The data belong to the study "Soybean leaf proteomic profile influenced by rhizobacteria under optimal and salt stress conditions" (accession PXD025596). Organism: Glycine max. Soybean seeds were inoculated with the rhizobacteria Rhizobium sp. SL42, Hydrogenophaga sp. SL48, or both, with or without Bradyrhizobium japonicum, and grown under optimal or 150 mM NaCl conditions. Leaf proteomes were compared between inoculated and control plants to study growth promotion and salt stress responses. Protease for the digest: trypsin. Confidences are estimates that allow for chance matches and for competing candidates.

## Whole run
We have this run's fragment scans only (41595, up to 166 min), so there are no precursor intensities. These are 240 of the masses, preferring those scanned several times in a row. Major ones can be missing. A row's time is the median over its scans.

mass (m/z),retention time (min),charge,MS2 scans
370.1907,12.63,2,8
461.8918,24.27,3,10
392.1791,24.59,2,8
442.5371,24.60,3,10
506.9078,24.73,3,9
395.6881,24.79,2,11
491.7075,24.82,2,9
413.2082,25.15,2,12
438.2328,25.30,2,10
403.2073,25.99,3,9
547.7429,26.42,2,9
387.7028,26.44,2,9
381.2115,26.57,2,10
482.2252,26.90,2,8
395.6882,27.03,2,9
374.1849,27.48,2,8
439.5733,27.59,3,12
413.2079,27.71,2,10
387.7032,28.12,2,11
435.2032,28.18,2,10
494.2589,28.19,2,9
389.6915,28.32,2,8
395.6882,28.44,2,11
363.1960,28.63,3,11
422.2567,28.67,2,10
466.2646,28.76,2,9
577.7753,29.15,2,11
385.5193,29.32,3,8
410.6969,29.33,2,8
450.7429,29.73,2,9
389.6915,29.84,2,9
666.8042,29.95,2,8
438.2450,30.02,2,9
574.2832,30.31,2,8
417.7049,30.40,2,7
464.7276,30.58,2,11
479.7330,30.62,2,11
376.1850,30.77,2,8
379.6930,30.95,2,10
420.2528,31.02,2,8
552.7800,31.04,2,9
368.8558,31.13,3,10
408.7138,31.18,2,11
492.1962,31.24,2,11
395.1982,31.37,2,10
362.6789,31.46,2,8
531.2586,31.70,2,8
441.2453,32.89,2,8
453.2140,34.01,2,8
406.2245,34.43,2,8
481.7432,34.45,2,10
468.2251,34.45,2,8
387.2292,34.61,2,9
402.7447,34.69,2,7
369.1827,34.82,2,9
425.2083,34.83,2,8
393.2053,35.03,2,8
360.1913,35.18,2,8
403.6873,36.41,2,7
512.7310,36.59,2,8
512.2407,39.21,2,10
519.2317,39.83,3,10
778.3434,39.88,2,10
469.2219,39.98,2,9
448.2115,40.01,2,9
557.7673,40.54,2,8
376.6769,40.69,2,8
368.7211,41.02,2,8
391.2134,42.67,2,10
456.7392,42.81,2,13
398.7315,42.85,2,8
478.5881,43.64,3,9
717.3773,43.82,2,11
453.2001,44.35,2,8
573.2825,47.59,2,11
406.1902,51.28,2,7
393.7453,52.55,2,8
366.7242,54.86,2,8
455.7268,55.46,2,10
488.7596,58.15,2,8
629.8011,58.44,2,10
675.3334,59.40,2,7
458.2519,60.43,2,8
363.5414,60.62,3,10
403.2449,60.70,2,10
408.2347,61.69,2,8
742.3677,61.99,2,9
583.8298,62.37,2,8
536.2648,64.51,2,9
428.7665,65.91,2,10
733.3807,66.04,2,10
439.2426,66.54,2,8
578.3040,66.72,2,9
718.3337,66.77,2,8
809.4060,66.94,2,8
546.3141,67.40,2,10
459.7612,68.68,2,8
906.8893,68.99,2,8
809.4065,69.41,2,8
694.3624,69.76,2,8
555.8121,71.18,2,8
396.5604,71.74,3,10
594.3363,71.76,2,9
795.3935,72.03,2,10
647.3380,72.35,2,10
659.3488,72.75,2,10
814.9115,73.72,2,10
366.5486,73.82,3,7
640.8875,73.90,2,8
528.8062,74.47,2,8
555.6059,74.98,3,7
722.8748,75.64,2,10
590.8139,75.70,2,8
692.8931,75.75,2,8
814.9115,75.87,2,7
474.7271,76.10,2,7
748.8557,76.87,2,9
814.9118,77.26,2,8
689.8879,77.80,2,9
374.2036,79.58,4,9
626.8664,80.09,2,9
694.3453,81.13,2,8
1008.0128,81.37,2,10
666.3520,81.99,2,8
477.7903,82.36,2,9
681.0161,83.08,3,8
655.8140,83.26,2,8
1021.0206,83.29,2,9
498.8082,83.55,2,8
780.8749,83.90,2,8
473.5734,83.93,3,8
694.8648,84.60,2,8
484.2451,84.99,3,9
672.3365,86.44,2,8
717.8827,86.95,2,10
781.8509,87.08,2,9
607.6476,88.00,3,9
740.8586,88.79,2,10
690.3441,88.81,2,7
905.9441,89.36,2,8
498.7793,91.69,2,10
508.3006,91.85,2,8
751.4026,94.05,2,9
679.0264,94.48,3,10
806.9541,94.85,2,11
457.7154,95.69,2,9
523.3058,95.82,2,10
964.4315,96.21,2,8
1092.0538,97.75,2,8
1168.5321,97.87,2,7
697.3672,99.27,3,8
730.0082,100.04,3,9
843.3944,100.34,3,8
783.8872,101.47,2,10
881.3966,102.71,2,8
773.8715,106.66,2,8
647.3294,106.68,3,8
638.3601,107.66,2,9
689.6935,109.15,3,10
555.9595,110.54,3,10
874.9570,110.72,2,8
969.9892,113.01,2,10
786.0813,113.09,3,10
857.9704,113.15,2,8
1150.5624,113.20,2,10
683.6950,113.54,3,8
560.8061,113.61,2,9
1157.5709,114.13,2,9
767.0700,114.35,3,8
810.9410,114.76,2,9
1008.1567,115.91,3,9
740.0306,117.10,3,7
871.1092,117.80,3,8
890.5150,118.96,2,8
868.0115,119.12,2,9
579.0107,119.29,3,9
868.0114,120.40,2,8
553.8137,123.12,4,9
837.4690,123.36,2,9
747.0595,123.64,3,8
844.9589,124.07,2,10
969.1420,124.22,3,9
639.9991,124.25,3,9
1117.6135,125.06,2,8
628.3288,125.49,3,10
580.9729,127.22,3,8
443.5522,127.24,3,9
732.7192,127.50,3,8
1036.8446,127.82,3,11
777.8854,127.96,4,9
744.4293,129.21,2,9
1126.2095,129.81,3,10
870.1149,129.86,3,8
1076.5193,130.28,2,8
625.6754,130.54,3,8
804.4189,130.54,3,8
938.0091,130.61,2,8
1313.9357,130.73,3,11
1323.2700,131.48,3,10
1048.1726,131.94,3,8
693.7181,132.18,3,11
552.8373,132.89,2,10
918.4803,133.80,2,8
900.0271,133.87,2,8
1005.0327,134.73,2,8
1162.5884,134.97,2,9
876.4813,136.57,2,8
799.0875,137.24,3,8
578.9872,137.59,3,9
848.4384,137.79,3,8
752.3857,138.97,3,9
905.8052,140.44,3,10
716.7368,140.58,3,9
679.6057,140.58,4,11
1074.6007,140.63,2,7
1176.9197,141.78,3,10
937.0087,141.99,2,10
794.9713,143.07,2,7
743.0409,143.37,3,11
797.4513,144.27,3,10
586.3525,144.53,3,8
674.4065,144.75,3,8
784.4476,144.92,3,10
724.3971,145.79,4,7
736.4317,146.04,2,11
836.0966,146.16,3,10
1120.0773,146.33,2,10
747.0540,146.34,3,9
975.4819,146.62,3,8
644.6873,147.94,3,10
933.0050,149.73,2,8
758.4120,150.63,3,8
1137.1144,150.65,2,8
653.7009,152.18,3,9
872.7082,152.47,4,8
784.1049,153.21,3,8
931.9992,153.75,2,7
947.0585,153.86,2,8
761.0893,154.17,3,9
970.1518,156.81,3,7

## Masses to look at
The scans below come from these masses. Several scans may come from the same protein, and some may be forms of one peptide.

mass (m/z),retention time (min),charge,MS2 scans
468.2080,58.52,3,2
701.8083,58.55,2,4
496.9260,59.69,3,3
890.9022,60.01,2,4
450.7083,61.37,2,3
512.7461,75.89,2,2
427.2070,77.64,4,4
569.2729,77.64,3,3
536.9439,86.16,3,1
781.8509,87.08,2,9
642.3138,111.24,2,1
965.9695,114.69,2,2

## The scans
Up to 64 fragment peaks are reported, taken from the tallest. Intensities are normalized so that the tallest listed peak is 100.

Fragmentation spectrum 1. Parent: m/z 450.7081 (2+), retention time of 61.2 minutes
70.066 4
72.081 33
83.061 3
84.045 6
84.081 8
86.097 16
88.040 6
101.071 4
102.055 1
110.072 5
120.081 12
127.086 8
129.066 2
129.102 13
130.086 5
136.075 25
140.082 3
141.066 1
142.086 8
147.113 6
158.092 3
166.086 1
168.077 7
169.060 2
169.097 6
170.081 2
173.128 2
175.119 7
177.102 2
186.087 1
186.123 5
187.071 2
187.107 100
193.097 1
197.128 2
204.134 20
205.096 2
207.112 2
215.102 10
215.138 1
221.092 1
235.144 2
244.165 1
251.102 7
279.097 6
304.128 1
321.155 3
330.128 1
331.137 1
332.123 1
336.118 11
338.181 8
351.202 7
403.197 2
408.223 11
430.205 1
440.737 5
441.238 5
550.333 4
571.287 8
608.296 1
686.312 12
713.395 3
Fragment ions: 147.113: y1 | 204.134: y2 | 351.202: y3 | 408.223: y4 | 571.287: y5 | 686.312: y6 | 215.102: b2 | 330.128: b3 | 129.102: y1-H2O | 130.086: y1-NH3 | 186.123: y2-H2O | 88.040: a1 | 187.107: a2 | 177.102: internal GF-CO | 193.097: internal YG-CO | 205.096: internal GF | 221.092: internal YG | 251.102: internal DY-CO | 279.097: internal DY | 336.118: internal DYG | 72.081: immonium V | 84.081: immonium K-NH3 | 120.081: immonium F | 136.075: immonium Y
Top hit: DVDYGFGK (0.99)

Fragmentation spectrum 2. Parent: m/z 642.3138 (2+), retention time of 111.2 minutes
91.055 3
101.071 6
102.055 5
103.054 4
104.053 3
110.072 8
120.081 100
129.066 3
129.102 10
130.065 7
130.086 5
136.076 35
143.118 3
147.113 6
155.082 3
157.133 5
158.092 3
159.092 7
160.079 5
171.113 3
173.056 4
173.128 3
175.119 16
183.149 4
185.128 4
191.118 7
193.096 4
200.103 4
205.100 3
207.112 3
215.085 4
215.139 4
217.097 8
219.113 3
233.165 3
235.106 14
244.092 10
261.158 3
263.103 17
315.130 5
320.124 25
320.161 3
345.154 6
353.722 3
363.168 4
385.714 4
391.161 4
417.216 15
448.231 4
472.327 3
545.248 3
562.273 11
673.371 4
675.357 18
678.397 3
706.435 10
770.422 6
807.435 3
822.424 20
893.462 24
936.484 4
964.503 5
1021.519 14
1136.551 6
Fragment ions: 175.119: y1 | 448.231: y3 | 562.273: y4 | 675.357: y5 | 822.424: y6 | 893.462: y7 | 964.503: y8 | 1021.519: y9 | 1136.551: y10 | 263.103: b2 | 320.124: b3 | 391.161: b4 | 158.092: y1-NH3 | 545.248: y4-NH3 | 235.106: a2 | 363.168: a4 | 101.071: internal GA-CO | 129.066: internal GA | 173.056: internal DG | 191.118: internal AF-CO | 200.103: internal GAA | 219.113: internal AF | 233.165: internal FL-CO | 244.092: internal DGA | 261.158: internal FL | 315.130: internal DGAA | 120.081: immonium F | 159.092: immonium W
Top hit: FDGAAFLNSWR (0.99)

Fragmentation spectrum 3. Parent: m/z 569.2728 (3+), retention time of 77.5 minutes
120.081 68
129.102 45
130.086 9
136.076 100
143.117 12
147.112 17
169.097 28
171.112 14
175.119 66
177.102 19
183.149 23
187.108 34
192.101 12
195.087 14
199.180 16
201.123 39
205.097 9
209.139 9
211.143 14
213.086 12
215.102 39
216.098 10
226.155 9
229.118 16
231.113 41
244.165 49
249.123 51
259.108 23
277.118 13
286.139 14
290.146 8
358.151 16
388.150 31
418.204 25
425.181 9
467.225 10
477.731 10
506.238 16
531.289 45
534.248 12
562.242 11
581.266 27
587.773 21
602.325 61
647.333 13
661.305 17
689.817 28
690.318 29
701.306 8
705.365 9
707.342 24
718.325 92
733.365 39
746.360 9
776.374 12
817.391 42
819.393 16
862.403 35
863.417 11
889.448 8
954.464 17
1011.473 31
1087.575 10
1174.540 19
Fragment ions: 175.119: y1 | 467.225: y3 | 581.266: y4 | 718.325: y5 | 817.391: y6 | 477.731: y7++ | 1011.473: y8 | 506.238: y8++ | 1174.540: y9 | 587.773: y9++ | 661.305: y10++ | 689.817: y11++ | 746.360: y12++ | 215.102: b2 | 701.306: y5-NH3 | 187.108: a2 | 143.117: internal IG-CO | 171.112: internal IG | 177.102: internal GF-CO | 195.087: internal GH | 201.123: internal DI-CO | 205.097: internal GF | 229.118: internal DI | 286.139: internal DIG | 358.151: internal YGH | 425.181: internal GFYG | 120.081: immonium F | 136.076: immonium Y | 690.318: y11++ M+1
Top hit: VDIGFYGHVHNYER (0.99)
Looks chimeric with: EFEMALQDR/2 at m/z 569.76, with 277.118: b2 | 290.146: y2 | 418.204: y3 | 531.289: y4 | 602.325: y5 | 733.365: y6 | 862.403: y7

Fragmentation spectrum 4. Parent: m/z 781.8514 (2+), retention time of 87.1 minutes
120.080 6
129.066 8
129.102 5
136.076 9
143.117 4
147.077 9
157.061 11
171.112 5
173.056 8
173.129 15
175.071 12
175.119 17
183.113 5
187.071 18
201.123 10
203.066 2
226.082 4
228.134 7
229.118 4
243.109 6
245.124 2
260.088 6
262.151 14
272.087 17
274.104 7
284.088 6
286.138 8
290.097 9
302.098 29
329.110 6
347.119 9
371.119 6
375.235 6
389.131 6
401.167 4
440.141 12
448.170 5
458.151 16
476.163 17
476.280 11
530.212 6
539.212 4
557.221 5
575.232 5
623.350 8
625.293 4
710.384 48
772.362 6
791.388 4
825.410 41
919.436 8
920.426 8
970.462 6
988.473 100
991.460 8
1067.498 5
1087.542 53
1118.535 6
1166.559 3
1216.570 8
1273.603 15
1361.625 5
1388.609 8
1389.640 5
Fragment ions: 175.119: y1 | 262.151: y2 | 375.235: y3 | 476.280: y4 | 623.350: y5 | 710.384: y6 | 825.410: y7 | 988.473: y8 | 1087.542: y9 | 1273.603: y11 | 175.071: b2 | 290.097: b3 | 347.119: b4 | 476.163: b5 | 575.232: b6 | 245.124: y2-NH3 | 970.462: y8-H2O | 157.061: b2-H2O | 272.087: b3-H2O | 329.110: b4-H2O | 458.151: b5-H2O | 557.221: b6-H2O | 147.077: a2 | 448.170: a5 | 173.056: internal DG | 173.129: internal IS-CO | 183.113: internal IS-H2O | 187.071: internal GE | 201.123: internal IS | 203.066: internal SD | 229.118: internal EV | 260.088: internal SDG | 284.088: internal DGE-H2O | 286.138: internal GEV | 302.098: internal DGE | 389.131: internal SDGE | 401.167: internal DGEV | 120.080: immonium F | 136.076: immonium Y
Top hit: SSDGEVYDSFTISR (0.99)

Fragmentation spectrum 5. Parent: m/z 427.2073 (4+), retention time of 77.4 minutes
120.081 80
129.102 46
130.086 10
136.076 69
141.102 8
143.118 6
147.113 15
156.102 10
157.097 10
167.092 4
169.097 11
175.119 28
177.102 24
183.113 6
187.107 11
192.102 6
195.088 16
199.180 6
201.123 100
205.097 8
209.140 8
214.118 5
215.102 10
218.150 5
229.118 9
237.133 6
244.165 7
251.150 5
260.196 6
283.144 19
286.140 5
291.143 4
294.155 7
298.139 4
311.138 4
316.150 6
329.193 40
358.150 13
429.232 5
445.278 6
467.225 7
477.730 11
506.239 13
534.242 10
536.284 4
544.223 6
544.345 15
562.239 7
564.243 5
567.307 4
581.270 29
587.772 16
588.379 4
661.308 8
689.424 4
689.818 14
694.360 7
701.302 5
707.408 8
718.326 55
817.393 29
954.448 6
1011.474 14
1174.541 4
The same neutral mass as scan 3, at another charge and at about the same time. The peaks in common include scan 3's y6, y7++, y8, y8++, y9, y9++, y10++ and y11++.
Fragment ions: 175.119: y1 | 467.225: y3 | 581.270: y4 | 718.326: y5 | 817.393: y6 | 954.448: y7 | 477.730: y7++ | 1011.474: y8 | 506.239: y8++ | 1174.541: y9 | 587.772: y9++ | 661.308: y10++ | 689.818: y11++ | 215.102: b2 | 564.243: y4-NH3 | 701.302: y5-NH3 | 187.107: a2 | 167.092: internal GH-CO | 177.102: internal GF-CO | 195.088: internal GH | 201.123: internal DI-CO | 205.097: internal GF | 209.140: internal HV-CO | 229.118: internal DI | 237.133: internal HV | 283.144: internal FY-CO | 286.140: internal DIG | 294.155: internal GHV | 311.138: internal FY | 358.150: internal YGH | 120.081: immonium F | 136.076: immonium Y
Top hit: VDIGFYGHVHNYER (0.99)

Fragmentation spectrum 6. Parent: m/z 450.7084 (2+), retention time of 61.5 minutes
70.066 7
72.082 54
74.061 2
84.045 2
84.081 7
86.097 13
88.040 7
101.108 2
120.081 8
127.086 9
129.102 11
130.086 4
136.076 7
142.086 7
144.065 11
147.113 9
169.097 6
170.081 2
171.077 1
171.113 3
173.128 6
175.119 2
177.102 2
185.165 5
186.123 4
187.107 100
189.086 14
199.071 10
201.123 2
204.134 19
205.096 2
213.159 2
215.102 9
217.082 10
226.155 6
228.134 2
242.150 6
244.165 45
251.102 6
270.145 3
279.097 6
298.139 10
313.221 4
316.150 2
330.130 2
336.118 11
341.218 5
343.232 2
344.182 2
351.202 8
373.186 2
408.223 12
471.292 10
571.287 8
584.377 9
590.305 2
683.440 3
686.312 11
Same precursor as scan 1 and at about the same time. Recurring here: that scan's b2, b3, y1, y2, y3, y4, y5 and y6.
Fragment ions: 147.113: y1 | 204.134: y2 | 351.202: y3 | 408.223: y4 | 571.287: y5 | 686.312: y6 | 215.102: b2 | 330.130: b3 | 129.102: y1-H2O | 130.086: y1-NH3 | 186.123: y2-H2O | 88.040: a1 | 187.107: a2 | 177.102: internal GF-CO | 205.096: internal GF | 251.102: internal DY-CO | 279.097: internal DY | 336.118: internal DYG | 72.082: immonium V | 84.081: immonium K-NH3 | 101.108: immonium K | 120.081: immonium F | 136.076: immonium Y
Top hit: DVDYGFGK (0.99)
Looks chimeric with: DTVIGAVPK/2 at m/z 450.26, with 217.082: b2 | 244.165: y2 | 316.150: b3 | 343.232: y3 | 471.292: y5 | 584.377: y6 | 683.440: y7

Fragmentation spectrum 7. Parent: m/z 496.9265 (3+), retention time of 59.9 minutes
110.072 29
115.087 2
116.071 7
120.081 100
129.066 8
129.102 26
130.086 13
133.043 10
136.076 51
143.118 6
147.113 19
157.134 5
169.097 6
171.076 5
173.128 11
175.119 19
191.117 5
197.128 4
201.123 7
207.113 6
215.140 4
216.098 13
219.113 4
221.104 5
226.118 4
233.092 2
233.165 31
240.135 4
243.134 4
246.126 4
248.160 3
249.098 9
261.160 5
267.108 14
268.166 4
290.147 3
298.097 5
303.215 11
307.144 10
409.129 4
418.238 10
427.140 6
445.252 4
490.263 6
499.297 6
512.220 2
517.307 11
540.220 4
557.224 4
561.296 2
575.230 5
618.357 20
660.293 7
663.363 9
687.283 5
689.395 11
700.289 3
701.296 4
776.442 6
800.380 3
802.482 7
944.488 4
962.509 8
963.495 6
Fragment ions: 147.113: y1 | 303.215: y2 | 418.238: y3 | 517.307: y4 | 618.357: y5 | 689.395: y6 | 802.482: y7 | 962.509: y8 | 261.160: b2 | 687.283: b5 | 800.380: b6 | 129.102: y1-H2O | 130.086: y1-NH3 | 499.297: y4-H2O | 944.488: y8-H2O | 233.165: a2 | 173.128: internal TV-CO | 201.123: internal TV | 215.140: internal IE-CO | 243.134: internal IE | 249.098: internal EH-H2O | 267.108: internal EH | 298.097: internal HC(+57.02) | 409.129: internal EHC(+57.02)-H2O | 427.140: internal EHC(+57.02) | 110.072: immonium H | 120.081: immonium F | 133.043: immonium C(cam)
Top hit: FIEHC(+57.02)LATVDRK (0.99)

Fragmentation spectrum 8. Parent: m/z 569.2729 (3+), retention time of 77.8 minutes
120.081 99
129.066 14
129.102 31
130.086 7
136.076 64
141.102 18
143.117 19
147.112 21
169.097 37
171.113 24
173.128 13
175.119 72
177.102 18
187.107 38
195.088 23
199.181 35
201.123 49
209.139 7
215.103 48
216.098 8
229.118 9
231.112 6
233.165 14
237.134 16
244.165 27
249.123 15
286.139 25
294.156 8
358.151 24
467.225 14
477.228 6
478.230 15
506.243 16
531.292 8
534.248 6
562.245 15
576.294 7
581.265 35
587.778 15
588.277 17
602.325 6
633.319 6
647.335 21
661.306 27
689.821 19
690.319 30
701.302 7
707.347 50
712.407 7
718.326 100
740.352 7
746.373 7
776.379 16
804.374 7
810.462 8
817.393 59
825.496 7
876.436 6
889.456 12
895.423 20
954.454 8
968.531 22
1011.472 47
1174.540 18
The same precursor as scan 3 and at about the same time. The peaks in common include scan 3's y5, y6, y8, y8++, y9, y9++, y10++ and y11++.
Fragment ions: 175.119: y1 | 467.225: y3 | 581.265: y4 | 718.326: y5 | 817.393: y6 | 954.454: y7 | 1011.472: y8 | 506.243: y8++ | 1174.540: y9 | 587.778: y9++ | 661.306: y10++ | 689.821: y11++ | 215.103: b2 | 701.302: y5-NH3 | 187.107: a2 | 143.117: internal IG-CO | 171.113: internal IG | 195.088: internal GH | 201.123: internal DI-CO | 209.139: internal HV-CO | 229.118: internal DI | 237.134: internal HV | 286.139: internal DIG | 294.156: internal GHV | 358.151: internal YGH | 120.081: immonium F | 136.076: immonium Y | 588.277: y9++ M+1 | 690.319: y11++ M+1
Top hit: VDIGFYGHVHNYER (0.99)

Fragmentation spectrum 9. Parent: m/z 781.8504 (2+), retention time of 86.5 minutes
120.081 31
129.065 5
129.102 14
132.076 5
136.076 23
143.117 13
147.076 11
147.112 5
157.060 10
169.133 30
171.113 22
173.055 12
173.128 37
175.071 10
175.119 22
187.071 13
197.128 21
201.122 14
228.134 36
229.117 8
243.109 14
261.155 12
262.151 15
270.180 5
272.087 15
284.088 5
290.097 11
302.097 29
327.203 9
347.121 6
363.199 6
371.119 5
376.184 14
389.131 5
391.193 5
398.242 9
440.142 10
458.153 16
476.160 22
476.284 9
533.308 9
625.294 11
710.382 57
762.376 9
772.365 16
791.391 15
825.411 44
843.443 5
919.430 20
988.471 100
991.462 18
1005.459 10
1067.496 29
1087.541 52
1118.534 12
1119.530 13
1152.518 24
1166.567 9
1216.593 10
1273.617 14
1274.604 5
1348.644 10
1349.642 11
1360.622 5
Same precursor as scan 4. Recurring here: scan 4's y1, y2, y4, y6, y7, y8, y9 and y11.
Fragment ions: 175.119: y1 | 262.151: y2 | 476.284: y4 | 710.382: y6 | 825.411: y7 | 988.471: y8 | 1087.541: y9 | 1216.593: y10 | 1273.617: y11 | 175.071: b2 | 290.097: b3 | 347.121: b4 | 476.160: b5 | 157.060: b2-H2O | 272.087: b3-H2O | 458.153: b5-H2O | 147.076: a2 | 173.055: internal DG | 173.128: internal IS-CO | 187.071: internal GE | 201.122: internal IS | 229.117: internal EV | 284.088: internal DGE-H2O | 302.097: internal DGE | 389.131: internal SDGE | 120.081: immonium F | 136.076: immonium Y
Top hit: SSDGEVYDSFTISR (0.99)
Looks chimeric with: AVVQVFEGTSGIDNK/2 at m/z 782.40, with 147.112: y1 | 171.113: b2 | 261.155: y2 | 270.180: b3 | 376.184: y3 | 398.242: b4 | 791.391: y8 | 1067.496: y10 | 1166.567: y11

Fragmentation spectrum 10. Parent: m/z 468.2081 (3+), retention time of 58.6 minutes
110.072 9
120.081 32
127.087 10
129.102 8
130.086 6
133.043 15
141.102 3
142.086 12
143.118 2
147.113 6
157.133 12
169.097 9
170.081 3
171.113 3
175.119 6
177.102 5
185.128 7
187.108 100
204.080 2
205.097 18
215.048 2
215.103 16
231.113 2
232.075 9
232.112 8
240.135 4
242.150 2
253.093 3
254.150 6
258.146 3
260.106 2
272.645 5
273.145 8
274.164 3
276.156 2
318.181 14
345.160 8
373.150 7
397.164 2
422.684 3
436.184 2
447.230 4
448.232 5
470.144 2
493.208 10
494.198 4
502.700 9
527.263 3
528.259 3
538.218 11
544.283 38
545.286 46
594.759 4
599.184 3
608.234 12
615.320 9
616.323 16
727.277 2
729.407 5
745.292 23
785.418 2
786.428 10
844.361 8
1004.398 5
Fragment ions: 147.113: y1 | 276.156: y2 | 436.184: y3 | 493.208: y4 | 608.234: y5 | 745.292: y6 | 373.150: y6++ | 844.361: y7 | 422.684: y7++ | 1004.398: y8 | 502.700: y8++ | 538.218: y9++ | 594.759: y10++ | 215.103: b2 | 129.102: y1-H2O | 130.086: y1-NH3 | 258.146: y2-H2O | 727.277: y6-H2O | 187.108: a2 | 345.160: internal LAC(+57.02) | 397.164: internal C(+57.02)VH | 470.144: internal HDGC(+57.02) | 110.072: immonium H | 133.043: immonium C(cam)
Top hit: DVLAC(+57.02)VHDGC(+57.02)EK (0.99)
Looks chimeric with: FGLAPSANR/2 at m/z 466.75, with 175.119: y1 | 205.097: b2 | 318.181: b3 | 447.230: y4 | 544.283: y5 | 615.320: y6

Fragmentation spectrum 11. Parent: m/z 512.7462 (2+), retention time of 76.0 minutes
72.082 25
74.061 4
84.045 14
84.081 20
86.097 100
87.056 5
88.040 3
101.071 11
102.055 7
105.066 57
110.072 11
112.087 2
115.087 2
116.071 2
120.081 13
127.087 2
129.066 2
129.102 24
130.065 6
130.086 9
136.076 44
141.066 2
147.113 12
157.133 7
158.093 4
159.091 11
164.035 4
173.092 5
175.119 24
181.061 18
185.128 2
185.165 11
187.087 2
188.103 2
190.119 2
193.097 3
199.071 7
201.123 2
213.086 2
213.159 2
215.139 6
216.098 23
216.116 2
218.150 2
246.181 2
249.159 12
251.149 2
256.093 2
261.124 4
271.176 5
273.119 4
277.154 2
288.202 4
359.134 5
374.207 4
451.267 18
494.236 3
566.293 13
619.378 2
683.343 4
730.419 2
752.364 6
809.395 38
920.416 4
Fragment ions: 175.119: y1 | 288.202: y2 | 451.267: y3 | 566.293: y4 | 809.395: y6 | 216.098: b2 | 273.119: b3 | 158.093: y1-NH3 | 271.176: y2-NH3 | 199.071: b2-NH3 | 256.093: b3-NH3 | 188.103: a2 | 249.159: internal YI-CO | 277.154: internal YI | 359.134: internal GWD | 84.045: immonium Q-NH3 | 86.097: immonium L/I | 88.040: immonium D | 101.071: immonium Q | 112.087: immonium R-NH3 | 136.076: immonium Y | 159.091: immonium W
Top hit: SQGWDYIR (0.99)

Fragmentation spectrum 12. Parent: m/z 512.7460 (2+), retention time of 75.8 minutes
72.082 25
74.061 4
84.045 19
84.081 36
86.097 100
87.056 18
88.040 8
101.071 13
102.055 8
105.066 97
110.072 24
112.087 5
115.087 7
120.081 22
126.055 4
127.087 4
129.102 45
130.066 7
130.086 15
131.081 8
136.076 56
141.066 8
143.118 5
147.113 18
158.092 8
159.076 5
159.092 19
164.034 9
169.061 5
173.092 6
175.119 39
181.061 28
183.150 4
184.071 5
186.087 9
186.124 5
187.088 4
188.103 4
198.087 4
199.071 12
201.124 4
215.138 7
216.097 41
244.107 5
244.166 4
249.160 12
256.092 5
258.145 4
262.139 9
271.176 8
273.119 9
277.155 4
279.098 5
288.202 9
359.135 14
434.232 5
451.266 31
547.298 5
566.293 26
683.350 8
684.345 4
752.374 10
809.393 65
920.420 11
Same precursor as scan 11 and at about the same time. The peaks in common include scan 11's b2, b3, y1, y2, y3, y4 and y6.
Fragment ions: 175.119: y1 | 288.202: y2 | 451.266: y3 | 566.293: y4 | 752.374: y5 | 809.393: y6 | 216.097: b2 | 273.119: b3 | 158.092: y1-NH3 | 271.176: y2-NH3 | 920.420: y7-NH3 | 198.087: b2-H2O | 199.071: b2-NH3 | 256.092: b3-NH3 | 188.103: a2 | 186.087: internal QG | 244.107: internal GW | 249.160: internal YI-CO | 277.155: internal YI | 279.098: internal DY | 359.135: internal GWD | 84.045: immonium Q-NH3 | 86.097: immonium L/I | 88.040: immonium D | 101.071: immonium Q | 112.087: immonium R-NH3 | 136.076: immonium Y | 159.092: immonium W
Top hit: SQGWDYIR (0.99)

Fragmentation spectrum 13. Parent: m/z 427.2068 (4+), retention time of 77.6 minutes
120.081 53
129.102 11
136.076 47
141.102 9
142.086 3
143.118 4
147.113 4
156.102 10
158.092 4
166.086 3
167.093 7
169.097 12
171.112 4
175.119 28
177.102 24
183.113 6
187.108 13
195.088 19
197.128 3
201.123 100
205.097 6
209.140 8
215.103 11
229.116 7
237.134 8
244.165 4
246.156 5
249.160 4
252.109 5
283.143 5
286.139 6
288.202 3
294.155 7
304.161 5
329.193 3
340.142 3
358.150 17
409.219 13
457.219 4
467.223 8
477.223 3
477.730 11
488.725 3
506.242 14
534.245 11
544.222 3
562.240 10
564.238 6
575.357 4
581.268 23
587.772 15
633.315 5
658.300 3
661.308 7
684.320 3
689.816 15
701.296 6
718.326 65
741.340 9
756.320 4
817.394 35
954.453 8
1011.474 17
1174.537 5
The same neutral mass as scan 8, in a different charge state and at about the same time. Recurring here: that scan's y6, y7, y8, y8++, y9, y9++, y10++ and y11++.
Fragment ions: 175.119: y1 | 304.161: y2 | 467.223: y3 | 581.268: y4 | 718.326: y5 | 817.394: y6 | 954.453: y7 | 477.730: y7++ | 1011.474: y8 | 506.242: y8++ | 1174.537: y9 | 587.772: y9++ | 661.308: y10++ | 689.816: y11++ | 215.103: b2 | 158.092: y1-NH3 | 564.238: y4-NH3 | 701.296: y5-NH3 | 187.108: a2 | 143.118: internal IG-CO | 167.093: internal GH-CO | 171.112: internal IG | 177.102: internal GF-CO | 195.088: internal GH | 201.123: internal DI-CO | 205.097: internal GF | 209.140: internal HV-CO | 229.116: internal DI | 237.134: internal HV | 252.109: internal HN | 286.139: internal DIG | 294.155: internal GHV | 358.150: internal YGH | 457.219: internal YGHV | 120.081: immonium F | 136.076: immonium Y
Top hit: VDIGFYGHVHNYER (0.99)

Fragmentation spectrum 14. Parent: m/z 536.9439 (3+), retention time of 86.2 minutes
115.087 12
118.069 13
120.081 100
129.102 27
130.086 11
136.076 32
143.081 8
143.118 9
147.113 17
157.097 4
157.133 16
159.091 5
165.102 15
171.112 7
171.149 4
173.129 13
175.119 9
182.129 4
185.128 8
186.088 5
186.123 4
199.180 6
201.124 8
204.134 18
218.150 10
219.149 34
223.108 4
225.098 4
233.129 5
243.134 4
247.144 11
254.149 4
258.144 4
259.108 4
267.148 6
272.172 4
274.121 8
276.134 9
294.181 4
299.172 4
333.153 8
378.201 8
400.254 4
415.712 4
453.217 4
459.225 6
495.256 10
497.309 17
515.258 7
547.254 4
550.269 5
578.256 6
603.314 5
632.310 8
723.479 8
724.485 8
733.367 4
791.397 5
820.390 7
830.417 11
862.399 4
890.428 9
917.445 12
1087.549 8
Fragment ions: 147.113: y1 | 204.134: y2 | 495.256: y4 | 632.310: y5 | 733.367: y6 | 830.417: y7 | 415.712: y7++ | 917.445: y8 | 459.225: y8++ | 1087.549: y10 | 247.144: b2 | 129.102: y1-H2O | 130.086: y1-NH3 | 186.123: y2-H2O | 219.149: a2 | 143.118: internal GI-CO | 171.112: internal GI | 173.129: internal IS-CO | 186.088: internal QG | 201.124: internal IS | 258.144: internal GIS | 276.134: internal FQ | 299.172: internal QGI | 333.153: internal FQG | 120.081: immonium F | 136.076: immonium Y
Top hit: VFFQGISPTHYQGK (0.99)

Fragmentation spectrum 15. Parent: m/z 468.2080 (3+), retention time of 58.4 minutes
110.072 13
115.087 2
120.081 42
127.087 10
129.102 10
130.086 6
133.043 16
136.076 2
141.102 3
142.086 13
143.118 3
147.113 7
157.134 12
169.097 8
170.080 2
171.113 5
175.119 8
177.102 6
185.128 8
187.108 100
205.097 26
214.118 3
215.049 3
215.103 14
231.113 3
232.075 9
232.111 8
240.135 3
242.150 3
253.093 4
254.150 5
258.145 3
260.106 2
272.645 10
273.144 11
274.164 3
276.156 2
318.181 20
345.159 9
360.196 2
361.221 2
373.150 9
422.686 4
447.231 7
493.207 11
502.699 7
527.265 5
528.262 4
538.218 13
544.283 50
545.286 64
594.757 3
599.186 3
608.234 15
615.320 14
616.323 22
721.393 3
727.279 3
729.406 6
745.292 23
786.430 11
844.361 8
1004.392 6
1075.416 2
Same precursor as scan 10 and at about the same time. Recurring here: scan 10's y6, y6++, y7, y7++, y8, y8++, y9++ and y10++.
Fragment ions: 147.113: y1 | 276.156: y2 | 493.207: y4 | 608.234: y5 | 745.292: y6 | 373.150: y6++ | 844.361: y7 | 422.686: y7++ | 1004.392: y8 | 502.699: y8++ | 538.218: y9++ | 594.757: y10++ | 215.103: b2 | 129.102: y1-H2O | 130.086: y1-NH3 | 258.145: y2-H2O | 727.279: y6-H2O | 187.108: a2 | 345.159: internal LAC(+57.02) | 110.072: immonium H | 133.043: immonium C(cam)
Top hit: DVLAC(+57.02)VHDGC(+57.02)EK (0.99)
Looks chimeric with: FGLAPSANR/2 at m/z 466.75, with 175.119: y1 | 205.097: b2 | 318.181: b3 | 360.196: y3 | 447.231: y4 | 544.283: y5 | 615.320: y6

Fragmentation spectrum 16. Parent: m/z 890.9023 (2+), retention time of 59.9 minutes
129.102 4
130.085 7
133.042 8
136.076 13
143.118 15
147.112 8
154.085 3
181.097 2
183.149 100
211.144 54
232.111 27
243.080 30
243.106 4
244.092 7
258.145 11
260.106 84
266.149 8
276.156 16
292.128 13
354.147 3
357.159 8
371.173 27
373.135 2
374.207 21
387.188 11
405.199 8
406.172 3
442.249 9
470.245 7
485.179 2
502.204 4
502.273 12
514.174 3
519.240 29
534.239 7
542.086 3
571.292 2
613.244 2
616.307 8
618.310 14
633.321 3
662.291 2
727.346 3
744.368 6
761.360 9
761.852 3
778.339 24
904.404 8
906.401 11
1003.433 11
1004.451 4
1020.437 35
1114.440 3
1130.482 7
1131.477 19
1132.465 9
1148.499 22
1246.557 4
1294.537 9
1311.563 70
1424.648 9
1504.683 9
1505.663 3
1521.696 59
Fragment ions: 147.112: y1 | 276.156: y2 | 405.199: y3 | 519.240: y4 | 618.310: y5 | 778.339: y6 | 906.401: y7 | 1020.437: y8 | 1148.499: y9 | 1311.563: y10 | 1424.648: y11 | 1521.696: y12 | 260.106: b2 | 357.159: b3 | 470.245: b4 | 761.360: b6 | 1505.663: b12 | 129.102: y1-H2O | 130.085: y1-NH3 | 258.145: y2-H2O | 387.188: y3-H2O | 502.204: y8-NH3++ | 1130.482: y9-H2O | 1131.477: y9-NH3 | 1294.537: y10-NH3 | 1504.683: y12-NH3 | 232.111: a2 | 442.249: a4 | 183.149: internal PI-CO | 211.144: internal PI | 244.092: internal NE | 292.128: internal YQ | 371.173: internal C(+57.02)PI | 373.135: internal NEE | 374.207: internal PIY | 406.172: internal YQN | 534.239: internal C(+57.02)PIY | 616.307: internal PIYQN | 744.368: internal PIYQNQ | 133.042: immonium C(cam) | 136.076: immonium Y
Top hit: VC(+57.02)PIYQNQC(+57.02)VNEEK (0.99)

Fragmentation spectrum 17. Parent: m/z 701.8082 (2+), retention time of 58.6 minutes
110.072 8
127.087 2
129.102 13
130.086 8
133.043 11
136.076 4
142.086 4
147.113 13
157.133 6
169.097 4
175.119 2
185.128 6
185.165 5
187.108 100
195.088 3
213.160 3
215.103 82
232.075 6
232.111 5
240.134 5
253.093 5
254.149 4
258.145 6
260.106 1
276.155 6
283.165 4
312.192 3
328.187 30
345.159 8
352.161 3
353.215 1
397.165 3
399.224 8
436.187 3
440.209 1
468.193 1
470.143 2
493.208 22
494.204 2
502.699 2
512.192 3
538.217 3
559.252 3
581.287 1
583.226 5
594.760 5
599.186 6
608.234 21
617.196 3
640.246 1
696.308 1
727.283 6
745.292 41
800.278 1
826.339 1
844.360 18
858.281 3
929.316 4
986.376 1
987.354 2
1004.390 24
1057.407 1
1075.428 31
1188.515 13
The same neutral mass as scan 15, in a different charge state and at about the same time. The peaks in common include scan 15's y4, y5, y6, y7, y8, y8++, y9++ and y10++.
Fragment ions: 147.113: y1 | 276.155: y2 | 436.187: y3 | 493.208: y4 | 608.234: y5 | 745.292: y6 | 844.360: y7 | 1004.390: y8 | 502.699: y8++ | 1075.428: y9 | 538.217: y9++ | 1188.515: y10 | 594.760: y10++ | 215.103: b2 | 328.187: b3 | 399.224: b4 | 559.252: b5 | 129.102: y1-H2O | 130.086: y1-NH3 | 258.145: y2-H2O | 727.283: y6-H2O | 986.376: y8-H2O | 187.108: a2 | 157.133: internal LA-CO | 185.128: internal LA | 185.165: internal VL-CO | 213.160: internal VL | 232.075: internal AC(+57.02) | 232.111: internal C(+57.02)V-CO | 253.093: internal HD | 260.106: internal C(+57.02)V | 345.159: internal LAC(+57.02) | 352.161: internal VHD | 397.165: internal C(+57.02)VH | 470.143: internal HDGC(+57.02) | 512.192: internal C(+57.02)VHD | 110.072: immonium H | 133.043: immonium C(cam)
Top hit: DVLAC(+57.02)VHDGC(+57.02)EK (0.99)

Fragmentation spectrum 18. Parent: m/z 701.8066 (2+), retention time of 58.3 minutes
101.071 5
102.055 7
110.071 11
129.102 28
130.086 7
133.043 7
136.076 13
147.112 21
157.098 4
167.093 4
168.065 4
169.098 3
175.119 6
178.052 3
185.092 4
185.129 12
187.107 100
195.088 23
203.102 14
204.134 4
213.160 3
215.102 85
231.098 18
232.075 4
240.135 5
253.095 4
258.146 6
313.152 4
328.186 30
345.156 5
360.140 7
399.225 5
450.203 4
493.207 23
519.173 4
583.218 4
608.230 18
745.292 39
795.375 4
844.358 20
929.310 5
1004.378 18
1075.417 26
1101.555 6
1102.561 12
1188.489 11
The same precursor as scan 17 and at about the same time. Recurring here: that scan's b4, y1, y4, y5, y6, y7, y8 and y9.
Fragment ions: 147.112: y1 | 493.207: y4 | 608.230: y5 | 745.292: y6 | 844.358: y7 | 1004.378: y8 | 1075.417: y9 | 215.102: b2 | 328.186: b3 | 399.225: b4 | 795.375: b7 | 129.102: y1-H2O | 130.086: y1-NH3 | 258.146: y2-H2O | 187.107: a2 | 185.129: internal LA | 213.160: internal VL | 232.075: internal AC(+57.02) | 345.156: internal LAC(+57.02) | 102.055: immonium E | 110.071: immonium H | 133.043: immonium C(cam)
Top hit: DVLAC(+57.02)VHDGC(+57.02)EK (0.99)

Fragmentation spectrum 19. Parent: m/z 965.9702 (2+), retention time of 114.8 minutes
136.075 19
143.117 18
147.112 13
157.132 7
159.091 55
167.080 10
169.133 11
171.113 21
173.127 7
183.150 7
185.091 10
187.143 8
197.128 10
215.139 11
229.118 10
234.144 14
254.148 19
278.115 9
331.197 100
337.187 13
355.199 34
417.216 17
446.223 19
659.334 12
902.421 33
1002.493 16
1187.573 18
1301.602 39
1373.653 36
Fragment ions: 147.112: y1 | 234.144: y2 | 331.197: y3 | 446.223: y4 | 659.334: y6 | 902.421: y8 | 1187.573: y10 | 1301.602: y11 | 171.113: b2 | 254.148: b3-H2O | 355.199: b4-H2O | 143.117: a2 | 167.080: internal PS-H2O | 185.091: internal PS | 187.143: internal LT-CO | 197.128: internal LT-H2O | 215.139: internal LT | 159.091: immonium W
Top hit: GLTTWANWVDQNVDPSK (0.99)

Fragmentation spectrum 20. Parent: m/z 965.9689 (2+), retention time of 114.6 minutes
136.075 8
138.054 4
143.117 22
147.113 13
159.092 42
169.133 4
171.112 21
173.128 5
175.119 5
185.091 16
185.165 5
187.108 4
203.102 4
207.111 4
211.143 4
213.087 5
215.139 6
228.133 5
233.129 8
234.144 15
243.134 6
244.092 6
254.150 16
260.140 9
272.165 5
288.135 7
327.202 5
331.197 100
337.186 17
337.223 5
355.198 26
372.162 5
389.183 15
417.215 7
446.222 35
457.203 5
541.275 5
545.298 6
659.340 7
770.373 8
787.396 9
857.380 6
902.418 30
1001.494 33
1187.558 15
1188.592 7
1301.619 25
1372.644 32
The same precursor as scan 19 and at about the same time. Recurring here: that scan's y1, y2, y3, y4, y6, y8, y10 and y11.
Fragment ions: 147.113: y1 | 234.144: y2 | 331.197: y3 | 446.222: y4 | 545.298: y5 | 659.340: y6 | 787.396: y7 | 902.418: y8 | 1001.494: y9 | 1187.558: y10 | 1301.619: y11 | 1372.644: y12 | 171.112: b2 | 272.165: b3 | 770.373: y7-NH3 | 254.150: b3-H2O | 355.198: b4-H2O | 541.275: b5-H2O | 143.117: a2 | 185.091: internal PS | 203.102: internal TT | 213.087: internal DP | 215.139: internal LT | 244.092: internal DQ | 260.140: internal TW-CO | 288.135: internal TW | 389.183: internal TTW | 457.203: internal VDQN | 159.092: immonium W
Top hit: GLTTWANWVDQNVDPSK (0.99)

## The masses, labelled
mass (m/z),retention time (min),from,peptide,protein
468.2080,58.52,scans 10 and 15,DVLAC(+57.02)VHDGC(+57.02)EK,Purple acid phosphatase (I1KC33)
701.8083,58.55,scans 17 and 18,DVLAC(+57.02)VHDGC(+57.02)EK,Purple acid phosphatase (I1KC33)
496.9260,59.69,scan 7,FIEHC(+57.02)LATVDRK,Purple acid phosphatase (I1KC33)
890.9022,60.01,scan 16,VC(+57.02)PIYQNQC(+57.02)VNEEK,Purple acid phosphatase (I1KC33)
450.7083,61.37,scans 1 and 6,DVDYGFGK,Purple acid phosphatase (I1KC33)
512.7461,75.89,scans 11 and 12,SQGWDYIR,Uncharacterized protein (I1MER4)
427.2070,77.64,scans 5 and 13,VDIGFYGHVHNYER,Purple acid phosphatase (I1KC33)
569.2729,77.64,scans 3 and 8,VDIGFYGHVHNYER,Purple acid phosphatase (I1KC33)
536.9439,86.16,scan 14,VFFQGISPTHYQGK,Uncharacterized protein (I1MER4)
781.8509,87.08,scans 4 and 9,SSDGEVYDSFTISR,Purple acid phosphatase (I1KC33)
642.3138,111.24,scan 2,FDGAAFLNSWR,Uncharacterized protein (I1MER4)
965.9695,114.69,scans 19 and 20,GLTTWANWVDQNVDPSK,Uncharacterized protein (I1MER4)

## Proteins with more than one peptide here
- Scans 1, 3, 4, 5, 6, 7, 8, 9, 10, 13, 15, 16, 17 and 18: 6 peptides of Purple acid phosphatase (GLYMA_06G170300, I1KC33). These scans cover residues 447-458, 503-530, 567-574, 590-603 and 607-618 of its 623 residues.
- Scans 2, 11, 12, 14, 19 and 20: 4 peptides of Uncharacterized protein (LOC100818476, I1MER4). These scans cover residues 111-121, 224-231, 249-265 and 268-281 of its 375 residues.